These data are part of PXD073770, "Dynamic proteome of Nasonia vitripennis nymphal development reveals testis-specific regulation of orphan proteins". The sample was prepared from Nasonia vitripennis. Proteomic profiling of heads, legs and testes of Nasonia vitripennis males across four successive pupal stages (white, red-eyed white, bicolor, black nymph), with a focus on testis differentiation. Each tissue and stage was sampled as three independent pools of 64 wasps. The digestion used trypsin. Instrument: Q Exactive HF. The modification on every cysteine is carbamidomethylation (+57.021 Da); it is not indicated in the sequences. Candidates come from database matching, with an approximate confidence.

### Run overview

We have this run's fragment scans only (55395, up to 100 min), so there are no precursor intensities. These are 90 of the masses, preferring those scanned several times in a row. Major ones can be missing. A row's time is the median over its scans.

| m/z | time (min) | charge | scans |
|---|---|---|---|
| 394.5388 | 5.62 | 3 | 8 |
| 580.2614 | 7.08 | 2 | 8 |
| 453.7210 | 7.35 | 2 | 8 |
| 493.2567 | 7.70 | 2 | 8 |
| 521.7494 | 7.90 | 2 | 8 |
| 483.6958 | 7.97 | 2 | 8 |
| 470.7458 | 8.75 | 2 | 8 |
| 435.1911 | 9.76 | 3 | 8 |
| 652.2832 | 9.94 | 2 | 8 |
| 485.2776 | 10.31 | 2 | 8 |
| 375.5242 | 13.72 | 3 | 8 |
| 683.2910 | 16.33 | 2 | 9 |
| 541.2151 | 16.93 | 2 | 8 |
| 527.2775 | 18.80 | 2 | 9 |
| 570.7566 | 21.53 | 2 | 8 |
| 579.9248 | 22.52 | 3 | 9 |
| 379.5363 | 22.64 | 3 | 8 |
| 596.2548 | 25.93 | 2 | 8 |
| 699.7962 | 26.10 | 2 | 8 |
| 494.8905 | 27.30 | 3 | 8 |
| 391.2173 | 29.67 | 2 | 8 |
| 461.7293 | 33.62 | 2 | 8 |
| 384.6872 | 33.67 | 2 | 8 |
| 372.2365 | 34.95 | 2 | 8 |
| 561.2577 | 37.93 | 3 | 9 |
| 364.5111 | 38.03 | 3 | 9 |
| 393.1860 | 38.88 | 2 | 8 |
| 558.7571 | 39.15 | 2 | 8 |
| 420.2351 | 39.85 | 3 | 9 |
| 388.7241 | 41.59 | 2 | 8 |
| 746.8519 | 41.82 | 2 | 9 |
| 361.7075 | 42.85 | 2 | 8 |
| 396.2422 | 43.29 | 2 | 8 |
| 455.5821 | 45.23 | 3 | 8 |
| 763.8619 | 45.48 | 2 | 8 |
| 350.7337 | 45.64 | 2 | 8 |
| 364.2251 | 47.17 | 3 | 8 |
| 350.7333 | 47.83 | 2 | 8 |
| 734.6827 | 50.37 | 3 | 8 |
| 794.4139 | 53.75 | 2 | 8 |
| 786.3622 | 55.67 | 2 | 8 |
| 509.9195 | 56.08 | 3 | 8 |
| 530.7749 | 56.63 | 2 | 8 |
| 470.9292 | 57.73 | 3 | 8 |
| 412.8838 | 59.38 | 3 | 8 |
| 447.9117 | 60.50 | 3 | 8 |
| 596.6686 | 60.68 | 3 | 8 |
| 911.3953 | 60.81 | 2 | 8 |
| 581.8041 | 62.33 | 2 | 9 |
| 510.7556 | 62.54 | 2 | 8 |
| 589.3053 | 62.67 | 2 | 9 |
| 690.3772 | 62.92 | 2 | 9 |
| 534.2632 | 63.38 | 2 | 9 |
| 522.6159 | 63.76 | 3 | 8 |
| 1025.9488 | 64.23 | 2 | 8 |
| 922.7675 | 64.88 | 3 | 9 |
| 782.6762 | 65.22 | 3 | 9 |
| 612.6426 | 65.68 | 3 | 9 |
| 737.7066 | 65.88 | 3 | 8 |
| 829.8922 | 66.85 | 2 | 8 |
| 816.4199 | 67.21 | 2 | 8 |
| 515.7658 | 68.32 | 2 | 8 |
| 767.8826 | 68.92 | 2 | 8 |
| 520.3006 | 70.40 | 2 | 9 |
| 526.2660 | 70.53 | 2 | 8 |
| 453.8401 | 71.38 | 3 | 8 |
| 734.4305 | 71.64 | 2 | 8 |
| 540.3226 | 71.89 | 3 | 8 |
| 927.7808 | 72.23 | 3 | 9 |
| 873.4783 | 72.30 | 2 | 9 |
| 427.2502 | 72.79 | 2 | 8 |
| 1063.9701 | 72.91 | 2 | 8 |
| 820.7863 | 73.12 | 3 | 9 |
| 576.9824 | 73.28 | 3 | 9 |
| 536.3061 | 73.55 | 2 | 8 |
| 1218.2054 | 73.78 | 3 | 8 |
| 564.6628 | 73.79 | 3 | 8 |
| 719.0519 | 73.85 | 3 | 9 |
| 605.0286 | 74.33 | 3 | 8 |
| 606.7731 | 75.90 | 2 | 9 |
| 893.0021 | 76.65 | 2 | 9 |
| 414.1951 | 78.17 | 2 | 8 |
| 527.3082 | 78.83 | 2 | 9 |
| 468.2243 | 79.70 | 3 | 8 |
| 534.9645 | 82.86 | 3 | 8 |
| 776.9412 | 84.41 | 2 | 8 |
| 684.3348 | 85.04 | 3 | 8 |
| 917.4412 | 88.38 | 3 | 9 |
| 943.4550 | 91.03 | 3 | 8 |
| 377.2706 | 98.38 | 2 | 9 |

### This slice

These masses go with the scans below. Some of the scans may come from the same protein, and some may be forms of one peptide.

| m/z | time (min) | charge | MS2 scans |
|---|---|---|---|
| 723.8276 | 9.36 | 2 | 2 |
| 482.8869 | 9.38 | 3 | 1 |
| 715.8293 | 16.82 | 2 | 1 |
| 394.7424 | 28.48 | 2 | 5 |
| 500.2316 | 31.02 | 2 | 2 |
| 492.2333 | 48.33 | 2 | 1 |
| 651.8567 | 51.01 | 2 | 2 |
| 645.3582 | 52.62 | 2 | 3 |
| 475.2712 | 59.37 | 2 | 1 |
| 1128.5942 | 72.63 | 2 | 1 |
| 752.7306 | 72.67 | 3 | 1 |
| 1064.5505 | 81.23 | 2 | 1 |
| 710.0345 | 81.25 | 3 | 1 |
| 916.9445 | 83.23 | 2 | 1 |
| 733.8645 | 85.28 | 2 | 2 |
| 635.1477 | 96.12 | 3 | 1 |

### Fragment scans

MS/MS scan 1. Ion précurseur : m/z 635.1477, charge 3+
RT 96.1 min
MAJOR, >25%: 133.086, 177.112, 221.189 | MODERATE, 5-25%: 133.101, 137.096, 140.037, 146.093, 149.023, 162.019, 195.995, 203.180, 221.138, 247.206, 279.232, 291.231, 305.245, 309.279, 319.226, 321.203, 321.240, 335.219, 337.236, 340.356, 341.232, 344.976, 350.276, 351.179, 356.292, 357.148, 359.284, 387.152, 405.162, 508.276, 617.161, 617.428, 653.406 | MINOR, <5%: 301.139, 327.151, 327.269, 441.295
ID: unidentified

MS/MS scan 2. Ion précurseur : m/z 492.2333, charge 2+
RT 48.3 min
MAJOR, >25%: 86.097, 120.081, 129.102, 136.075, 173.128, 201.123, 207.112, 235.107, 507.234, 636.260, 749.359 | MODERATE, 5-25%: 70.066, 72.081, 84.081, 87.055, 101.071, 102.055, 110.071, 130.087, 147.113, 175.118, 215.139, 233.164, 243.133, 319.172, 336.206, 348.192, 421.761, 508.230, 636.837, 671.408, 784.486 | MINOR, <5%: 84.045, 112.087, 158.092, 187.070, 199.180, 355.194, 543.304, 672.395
ID: SFLEGMGSR [99%]
From: 3-hydroxyisobutyrate dehydrogenase (A0A7M7QHM4)
Peak labels:
84.045: imm. E-18
86.097: imm. L/I
102.055: imm. E
112.087: imm. R-17
120.081: imm. F
158.092: y1-17
175.118: y1
187.070: int EG
207.112: a2
215.139: int LE-28
235.107: b2
243.133: int LE
319.172: y3
348.192: b3
507.234: y5
749.359: y7

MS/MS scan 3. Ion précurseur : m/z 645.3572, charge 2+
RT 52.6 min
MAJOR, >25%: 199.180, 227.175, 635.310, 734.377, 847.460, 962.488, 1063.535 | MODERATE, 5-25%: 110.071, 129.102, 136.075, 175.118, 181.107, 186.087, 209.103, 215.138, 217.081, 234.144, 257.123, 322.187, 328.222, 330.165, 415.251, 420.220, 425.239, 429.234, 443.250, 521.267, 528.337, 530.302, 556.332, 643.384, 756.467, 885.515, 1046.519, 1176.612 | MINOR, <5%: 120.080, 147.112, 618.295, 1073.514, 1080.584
ID: ILTDIVNTSTGR [99%]
From: 3-hydroxyisobutyrate dehydrogenase (A0A7M7QHM4)
Peak labels:
175.118: y1
199.180: a2
215.138: int LT
217.081: int TD
227.175: b2
328.222: b3
330.165: int LTD
415.251: a4
420.220: y4
425.239: b4-18
429.234: int TDIV
443.250: b4
521.267: y5
528.337: a5
556.332: b5
635.310: y6
734.377: y7
847.460: y8
962.488: y9
1063.535: y10
1176.612: y11
Further peaks fit a co-eluting peptide: ANAM[+15.9949]EIIQNIR, charge 2, m/z 644.84; its peaks: b2 186.087, b3 257.123, y4 530.302, y5 643.384, y6 756.467, y7 885.515

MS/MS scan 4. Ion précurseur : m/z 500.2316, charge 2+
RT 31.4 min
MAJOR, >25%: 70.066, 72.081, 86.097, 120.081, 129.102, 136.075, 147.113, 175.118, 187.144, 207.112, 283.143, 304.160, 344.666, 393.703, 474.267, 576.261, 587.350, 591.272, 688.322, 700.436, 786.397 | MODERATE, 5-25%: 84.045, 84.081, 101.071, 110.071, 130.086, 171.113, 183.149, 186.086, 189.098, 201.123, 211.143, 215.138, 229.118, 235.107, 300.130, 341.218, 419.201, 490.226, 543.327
ID: YFPTADER at M+1 [75%]; alternatively something else [25%]
From: PABS domain-containing protein (A0A7M7T745), if the peptide is right
Peak labels:
70.066: imm. P
84.045: imm. E-18
120.081: imm. F
136.075: imm. Y
175.118: y1
283.143: a2
304.160: y2
344.666: y6^2
490.226: y4
591.272: y5
688.322: y6
Further peaks fit a co-eluting peptide: GGGQIIPTTR, charge 2, m/z 500.28; its peaks: b4 300.130, y4 474.267, y5 587.350, y6 700.436

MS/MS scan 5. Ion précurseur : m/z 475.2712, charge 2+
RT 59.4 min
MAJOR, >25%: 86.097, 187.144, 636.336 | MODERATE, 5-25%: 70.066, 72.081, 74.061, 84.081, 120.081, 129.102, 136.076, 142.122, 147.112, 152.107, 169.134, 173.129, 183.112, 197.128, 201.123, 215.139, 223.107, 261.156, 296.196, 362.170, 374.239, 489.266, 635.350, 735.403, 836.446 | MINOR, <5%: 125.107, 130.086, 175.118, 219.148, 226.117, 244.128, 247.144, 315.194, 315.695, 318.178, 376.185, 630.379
ID: LTVFDINK [99%]
From: 3-hydroxyisobutyrate dehydrogenase (A0A7M7QHM4)
Peak labels:
72.081: imm. V
74.061: imm. T
84.081: imm. K-17
86.097: imm. L/I
120.081: imm. F
129.102: y1-18
130.086: y1-17
147.112: y1
173.129: int TV-28
183.112: int TV-18
187.144: a2
197.128: b2-18
201.123: int TV
215.139: b2
219.148: int VF-28
244.128: y2-17
247.144: int VF
261.156: y2
296.196: b3-18
362.170: int VFD
374.239: y3
376.185: int FDI
489.266: y4
636.336: y5
735.403: y6
836.446: y7

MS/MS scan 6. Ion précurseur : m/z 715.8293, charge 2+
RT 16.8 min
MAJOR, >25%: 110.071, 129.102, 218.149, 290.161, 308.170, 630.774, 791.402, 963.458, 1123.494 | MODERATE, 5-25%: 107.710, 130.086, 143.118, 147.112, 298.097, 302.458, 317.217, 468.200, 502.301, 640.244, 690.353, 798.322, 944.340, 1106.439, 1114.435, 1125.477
ID: AVHCGDTGMGQVAK [99%]
From: 3-hydroxyisobutyrate dehydrogenase (A0A7M7QHM4)
Peak labels:
110.071: imm. H
129.102: y1-18
130.086: y1-17
143.118: a2
147.112: y1
218.149: y2
290.161: b3-18
298.097: int HC
308.170: b3
317.217: y3
468.200: b4
502.301: y5
630.774: y12^2
640.244: b6
690.353: y7
791.402: y8
798.322: b8
963.458: y10
1106.439: y11-17
1114.435: b11
1123.494: y11

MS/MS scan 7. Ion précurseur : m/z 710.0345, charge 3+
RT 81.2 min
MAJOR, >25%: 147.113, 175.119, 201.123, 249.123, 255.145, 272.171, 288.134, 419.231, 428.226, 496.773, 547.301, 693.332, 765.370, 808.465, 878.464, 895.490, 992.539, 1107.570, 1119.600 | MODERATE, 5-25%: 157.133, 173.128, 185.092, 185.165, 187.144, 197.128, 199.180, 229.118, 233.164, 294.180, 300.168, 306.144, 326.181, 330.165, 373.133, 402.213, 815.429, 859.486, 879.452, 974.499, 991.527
ID: GTFLVDSSTIDPSVSQTVFK [90%]
From: 3-hydroxyisobutyrate dehydrogenase (A0A7M7QHM4)
Peak labels:
147.113: y1
173.128: int TV-28
185.092: int PS
197.128: y3^2
201.123: int TV
229.118: int ID
249.123: int TF
288.134: b3-18
294.180: y2
306.144: b3
330.165: int TID
419.231: b4
496.773: y9^2
808.465: y7
878.464: y8-17
895.490: y8
992.539: y9
1107.570: y10

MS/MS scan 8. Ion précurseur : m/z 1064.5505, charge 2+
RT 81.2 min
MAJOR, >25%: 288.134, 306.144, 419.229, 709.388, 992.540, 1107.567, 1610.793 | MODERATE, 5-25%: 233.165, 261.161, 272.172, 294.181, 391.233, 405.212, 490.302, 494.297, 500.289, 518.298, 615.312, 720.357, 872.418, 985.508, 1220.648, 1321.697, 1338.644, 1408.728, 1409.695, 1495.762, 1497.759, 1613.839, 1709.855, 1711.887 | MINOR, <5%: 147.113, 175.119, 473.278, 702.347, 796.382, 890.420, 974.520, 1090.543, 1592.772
Same neutral mass as scan 7, at another charge and at about the same time. The peaks in common include scan 7's b3, b4, y1, y2, y9 and y10.
ID: GTFLVDSSTIDPSVSQTVFK [90%]
From: 3-hydroxyisobutyrate dehydrogenase (A0A7M7QHM4)
Peak labels:
147.113: y1
233.165: int FL-28
261.161: int FL
288.134: b3-18
294.181: y2
306.144: b3
391.233: a4
419.229: b4
490.302: a5
494.297: y4
500.289: b5-18
518.298: b5
615.312: b6-18
702.347: b7-18
709.388: y6
720.357: b7
890.420: b9-18
985.508: y18^2
992.540: y9
1090.543: y10-17
1107.567: y10
1220.648: y11
1321.697: y12
1408.728: y13
1495.762: y14
1592.772: y15-18
1610.793: y15
1709.855: y16

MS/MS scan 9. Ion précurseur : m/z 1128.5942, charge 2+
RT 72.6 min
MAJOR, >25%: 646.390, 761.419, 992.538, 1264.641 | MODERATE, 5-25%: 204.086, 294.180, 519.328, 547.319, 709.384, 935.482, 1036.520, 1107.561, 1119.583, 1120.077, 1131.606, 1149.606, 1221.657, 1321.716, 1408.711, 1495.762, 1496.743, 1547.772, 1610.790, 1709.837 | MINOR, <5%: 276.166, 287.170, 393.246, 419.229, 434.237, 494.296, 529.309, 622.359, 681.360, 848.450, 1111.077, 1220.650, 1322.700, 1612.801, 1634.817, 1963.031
Against scan 8, the neutral mass is about 128.09 Da heavier. Recurring here: scan 8's y9, y10, y11, y12, y13, y14, y15 and y16. Moved by the same mass: that scan's b3 to 434.237 (b4 here), b4 to 547.319 (b5 here), b5 to 646.390 (b6 here), b7 to 848.450 (b8 here).
ID: KGTFLVDSSTIDPSVSQTVFK [99%]
From: 3-hydroxyisobutyrate dehydrogenase (A0A7M7QHM4)
Peak labels:
287.170: b3
294.180: y2
393.246: y3
419.229: int GTFL
434.237: b4
494.296: y4
519.328: a5
529.309: b5-18
547.319: b5
622.359: y5
646.390: b6
681.360: b13^2
709.384: y6
761.419: b7
848.450: b8
935.482: b9
992.538: y9
1036.520: b10
1107.561: y10
1119.583: parent-18^2
1120.077: parent-17^2
1131.606: b11-18
1149.606: b11
1220.650: y11
1221.657: y11 isotope
1264.641: b12
1321.716: y12
1408.711: y13
1495.762: y14
1547.772: b15
1610.790: y15
1634.817: b16
1709.837: y16

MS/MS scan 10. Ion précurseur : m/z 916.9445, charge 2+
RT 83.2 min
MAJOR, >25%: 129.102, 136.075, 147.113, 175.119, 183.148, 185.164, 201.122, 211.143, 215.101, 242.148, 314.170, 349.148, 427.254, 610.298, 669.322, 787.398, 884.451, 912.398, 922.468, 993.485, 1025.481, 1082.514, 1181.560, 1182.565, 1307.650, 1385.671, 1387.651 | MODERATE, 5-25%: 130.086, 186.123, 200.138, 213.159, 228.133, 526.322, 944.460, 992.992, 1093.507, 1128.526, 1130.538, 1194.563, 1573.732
ID: FSNVGFVGLGNMGGFMAK [90%]
From: 3-hydroxyisobutyrate dehydrogenase (A0A7M7QHM4)
Peak labels:
129.102: y1-18
130.086: y1-17
147.113: y1
200.138: y2-18
201.122: y2-17
228.133: int GLG
349.148: b3
610.298: y6
912.398: y9
1025.481: y10
1082.514: y11
1181.560: y12
1182.565: y12 isotope
1385.671: y14

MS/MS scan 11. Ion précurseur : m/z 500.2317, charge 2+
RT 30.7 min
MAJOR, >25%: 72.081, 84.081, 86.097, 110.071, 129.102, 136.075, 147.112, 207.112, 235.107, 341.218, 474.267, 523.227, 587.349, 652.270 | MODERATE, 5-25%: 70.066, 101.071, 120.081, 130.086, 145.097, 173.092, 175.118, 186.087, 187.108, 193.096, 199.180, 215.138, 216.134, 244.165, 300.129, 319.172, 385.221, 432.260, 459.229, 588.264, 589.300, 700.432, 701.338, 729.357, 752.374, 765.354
Compared with scan 2, this peptide measures about 16.00 Da heavier. The peaks in common include scan 2's b2, y1 and y3. Moved by the same mass: scan 2's y5 to 523.227, y7 to 765.354.
ID: SFLEGM[+15.9949]GSR [99%]
From: 3-hydroxyisobutyrate dehydrogenase (A0A7M7QHM4)
Peak labels:
86.097: imm. L/I
120.081: imm. F
175.118: y1
207.112: a2
235.107: b2
319.172: y3
459.229: y5-64
523.227: y5
652.270: y6
765.354: y7
Further peaks fit a co-eluting peptide: GGGQIIPTTR, charge 2, m/z 500.28; its peaks: b4 300.129, y4 474.267, y5 587.349, y6 700.432

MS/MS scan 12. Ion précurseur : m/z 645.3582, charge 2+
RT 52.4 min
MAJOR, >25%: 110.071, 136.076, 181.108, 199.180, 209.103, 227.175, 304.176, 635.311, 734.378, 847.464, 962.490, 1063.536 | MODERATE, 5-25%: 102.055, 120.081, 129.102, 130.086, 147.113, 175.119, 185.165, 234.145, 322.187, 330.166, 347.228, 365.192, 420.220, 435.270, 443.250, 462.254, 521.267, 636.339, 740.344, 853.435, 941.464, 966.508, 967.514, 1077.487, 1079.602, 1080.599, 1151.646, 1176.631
The same precursor as scan 3 and at about the same time. Recurring here: scan 3's y4, y5, y6, y7, y8, y9, y10 and y11.
ID: ILTDIVNTSTGR [99%]
From: 3-hydroxyisobutyrate dehydrogenase (A0A7M7QHM4)
Peak labels:
175.119: y1
199.180: a2
227.175: b2
330.166: int LTD
420.220: y4
443.250: b4
521.267: y5
635.311: y6
734.378: y7
847.464: y8
962.490: y9
1063.536: y10
1176.631: y11
Further peaks fit a co-eluting peptide: HALIIYDDLSK, charge 2, m/z 644.35; its peaks: y1 147.113, b2 209.103, y2 234.145, b3 322.187, y3 347.228, b4 435.270, y4 462.254, y6 740.344, y7 853.435, y8 966.508, y9 1079.602

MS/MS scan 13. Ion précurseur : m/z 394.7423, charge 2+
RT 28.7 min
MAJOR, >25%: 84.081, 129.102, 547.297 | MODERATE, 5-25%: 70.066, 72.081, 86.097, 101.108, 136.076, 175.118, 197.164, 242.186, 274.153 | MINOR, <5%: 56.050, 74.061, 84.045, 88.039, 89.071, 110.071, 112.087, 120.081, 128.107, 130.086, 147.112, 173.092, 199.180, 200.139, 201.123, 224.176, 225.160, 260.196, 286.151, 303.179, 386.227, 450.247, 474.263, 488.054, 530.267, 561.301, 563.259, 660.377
ID: no reliable match

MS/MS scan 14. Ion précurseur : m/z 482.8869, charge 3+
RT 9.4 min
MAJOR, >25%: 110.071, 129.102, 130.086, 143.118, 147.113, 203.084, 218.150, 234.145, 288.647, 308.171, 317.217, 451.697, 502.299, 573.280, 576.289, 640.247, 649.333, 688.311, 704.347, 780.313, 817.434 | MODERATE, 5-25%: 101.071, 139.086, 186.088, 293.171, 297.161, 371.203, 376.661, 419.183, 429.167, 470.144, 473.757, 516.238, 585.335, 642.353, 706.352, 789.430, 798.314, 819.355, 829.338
Against scan 6, this peptide measures about 15.99 Da heavier. Shared peaks include scan 6's b3, b6, b8, y1, y2, y3 and y5. Shifted by that mass: that scan's y7 to 706.352.
ID: AVHCGDTGM[+15.9949]GQVAK [99%]
From: 3-hydroxyisobutyrate dehydrogenase (A0A7M7QHM4)
Peak labels:
101.071: imm. Q
110.071: imm. H
129.102: y1-18
130.086: y1-17
143.118: a2
147.113: y1
186.088: int GQ
218.150: y2
308.171: b3
317.217: y3
470.144: int HCGD
502.299: y5
585.335: y6-64
640.247: b6
642.353: y7-64
649.333: y6
688.311: y13^2
706.352: y7
780.313: b8-18
798.314: b8

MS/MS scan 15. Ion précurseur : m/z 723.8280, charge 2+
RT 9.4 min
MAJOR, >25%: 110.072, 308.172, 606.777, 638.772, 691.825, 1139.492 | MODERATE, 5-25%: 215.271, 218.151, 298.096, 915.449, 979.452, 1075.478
Against scan 6, this peptide measures about 16.00 Da heavier. Shared peaks include that scan's b3 and y2. Shifted by that mass, divided by the ion's charge: that scan's y10 to 979.452, y11 to 1139.492, y12^2 to 638.772.
ID: AVHCGDTGM[+15.9949]GQVAK [90%]
From: 3-hydroxyisobutyrate dehydrogenase (A0A7M7QHM4)
Peak labels:
110.072: imm. H
218.151: y2
298.096: int HC
308.172: b3
606.777: y12-64^2
638.772: y12^2
691.825: parent-64^2
915.449: y10-64
979.452: y10
1075.478: y11-64
1139.492: y11

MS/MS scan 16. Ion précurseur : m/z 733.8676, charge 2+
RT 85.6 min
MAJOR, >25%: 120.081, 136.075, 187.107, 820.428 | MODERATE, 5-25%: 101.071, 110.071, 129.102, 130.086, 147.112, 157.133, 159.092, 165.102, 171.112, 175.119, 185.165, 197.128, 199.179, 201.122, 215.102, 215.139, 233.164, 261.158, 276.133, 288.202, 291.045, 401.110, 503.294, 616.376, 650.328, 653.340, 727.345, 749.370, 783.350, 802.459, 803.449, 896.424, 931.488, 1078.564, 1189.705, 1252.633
ID: DVSSFEWLSQLR [99%]
From: Dynein axonemal heavy chain 2 (A0A7M7H5X5)
Peak labels:
101.071: imm. Q
120.081: imm. F
159.092: imm. W
175.119: y1
187.107: a2
201.122: int LS
215.102: b2
288.202: y2
503.294: y4
616.376: y5
802.459: y6
931.488: y7
1078.564: y8
1252.633: y10

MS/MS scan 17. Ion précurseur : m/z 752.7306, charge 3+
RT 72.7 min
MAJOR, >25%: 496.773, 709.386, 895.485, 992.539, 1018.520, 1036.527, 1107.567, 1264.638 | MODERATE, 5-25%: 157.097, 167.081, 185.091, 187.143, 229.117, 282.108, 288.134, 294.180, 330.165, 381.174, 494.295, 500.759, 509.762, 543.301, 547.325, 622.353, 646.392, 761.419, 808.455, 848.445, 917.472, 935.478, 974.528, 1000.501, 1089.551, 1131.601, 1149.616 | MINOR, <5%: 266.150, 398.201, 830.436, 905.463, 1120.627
The same neutral mass as scan 9, at another charge and at about the same time. Shared peaks include scan 9's b11, b12, y2, y4, y5, y6, y9 and y10.
ID: KGTFLVDSSTIDPSVSQTVFK [99%]
From: 3-hydroxyisobutyrate dehydrogenase (A0A7M7QHM4)
Peak labels:
157.097: int PS-28
167.081: int PS-18
185.091: int PS
229.117: int ID
294.180: y2
330.165: int TID
494.295: y4
496.773: y9^2
509.762: b10-18^2
547.325: b5
622.353: y5
646.392: b6
709.386: y6
761.419: b7
808.455: y7
830.436: b8-18
848.445: b8
895.485: y8
917.472: b9-18
935.478: b9
974.528: y9-18
992.539: y9
1018.520: b10-18
1036.527: b10
1089.551: y10-18
1107.567: y10
1131.601: b11-18
1149.616: b11
1264.638: b12

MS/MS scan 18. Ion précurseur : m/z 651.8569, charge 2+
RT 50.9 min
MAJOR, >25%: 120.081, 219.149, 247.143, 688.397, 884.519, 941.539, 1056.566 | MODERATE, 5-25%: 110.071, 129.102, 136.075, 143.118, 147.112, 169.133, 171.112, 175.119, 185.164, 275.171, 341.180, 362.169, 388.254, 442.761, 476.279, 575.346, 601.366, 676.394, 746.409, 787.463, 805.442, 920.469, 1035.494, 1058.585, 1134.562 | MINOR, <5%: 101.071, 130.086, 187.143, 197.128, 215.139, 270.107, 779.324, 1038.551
ID: FVDGPVSGGVIGAK [99%]
From: 3-hydroxyisobutyrate dehydrogenase (A0A7M7QHM4)
Peak labels:
120.081: imm. F
129.102: y1-18
130.086: y1-17
147.112: y1
169.133: int PV-28
197.128: int PV
219.149: a2
247.143: b2
270.107: int DGP
275.171: y3
341.180: int GPVS
362.169: b3
388.254: y4
442.761: y10^2
601.366: y7
688.397: y8
787.463: y9
884.519: y10
941.539: y11
1038.551: y12-18
1056.566: y12
Further peaks fit a co-eluting peptide: GIVDDETVSTLR, charge 2, m/z 652.84; its peaks: b2 171.112, y1 175.119, y4 476.279, y5 575.346, y6 676.394, y7 805.442, y8 920.469, y9 1035.494, y10 1134.562

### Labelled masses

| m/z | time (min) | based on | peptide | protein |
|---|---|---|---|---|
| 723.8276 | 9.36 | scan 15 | AVHCGDTGM[+15.9949]GQVAK | 3-hydroxyisobutyrate dehydrogenase (A0A7M7QHM4) |
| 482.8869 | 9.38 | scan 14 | AVHCGDTGM[+15.9949]GQVAK | 3-hydroxyisobutyrate dehydrogenase (A0A7M7QHM4) |
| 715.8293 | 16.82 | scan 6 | AVHCGDTGMGQVAK | 3-hydroxyisobutyrate dehydrogenase (A0A7M7QHM4) |
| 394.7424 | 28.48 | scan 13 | unknown | - |
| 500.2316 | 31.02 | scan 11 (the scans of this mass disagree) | SFLEGM[+15.9949]GSR | 3-hydroxyisobutyrate dehydrogenase (A0A7M7QHM4) |
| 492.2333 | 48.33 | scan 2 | SFLEGMGSR | 3-hydroxyisobutyrate dehydrogenase (A0A7M7QHM4) |
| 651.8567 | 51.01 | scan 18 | FVDGPVSGGVIGAK | 3-hydroxyisobutyrate dehydrogenase (A0A7M7QHM4) |
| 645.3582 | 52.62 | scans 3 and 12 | ILTDIVNTSTGR | 3-hydroxyisobutyrate dehydrogenase (A0A7M7QHM4) |
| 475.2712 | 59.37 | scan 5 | LTVFDINK | 3-hydroxyisobutyrate dehydrogenase (A0A7M7QHM4) |
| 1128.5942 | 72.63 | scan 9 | KGTFLVDSSTIDPSVSQTVFK | 3-hydroxyisobutyrate dehydrogenase (A0A7M7QHM4) |
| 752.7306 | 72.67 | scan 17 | KGTFLVDSSTIDPSVSQTVFK | 3-hydroxyisobutyrate dehydrogenase (A0A7M7QHM4) |
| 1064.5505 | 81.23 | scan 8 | GTFLVDSSTIDPSVSQTVFK | 3-hydroxyisobutyrate dehydrogenase (A0A7M7QHM4) |
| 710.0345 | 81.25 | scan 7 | GTFLVDSSTIDPSVSQTVFK | 3-hydroxyisobutyrate dehydrogenase (A0A7M7QHM4) |
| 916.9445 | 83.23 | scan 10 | FSNVGFVGLGNMGGFMAK | 3-hydroxyisobutyrate dehydrogenase (A0A7M7QHM4) |
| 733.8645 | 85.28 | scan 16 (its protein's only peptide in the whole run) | DVSSFEWLSQLR | Dynein axonemal heavy chain 2 (A0A7M7H5X5) (rests on one peptide) |
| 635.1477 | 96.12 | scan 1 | unknown | - |

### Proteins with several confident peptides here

- Scans 2, 3, 5, 6, 7, 8, 9, 10, 11, 12, 14, 15, 17 and 18: 8 peptides of 3-hydroxyisobutyrate dehydrogenase (A0A7M7QHM4). These scans cover residues 24-41, 50-57, 110-130, 139-152, 172-194 and 224-235 of its 322 residues.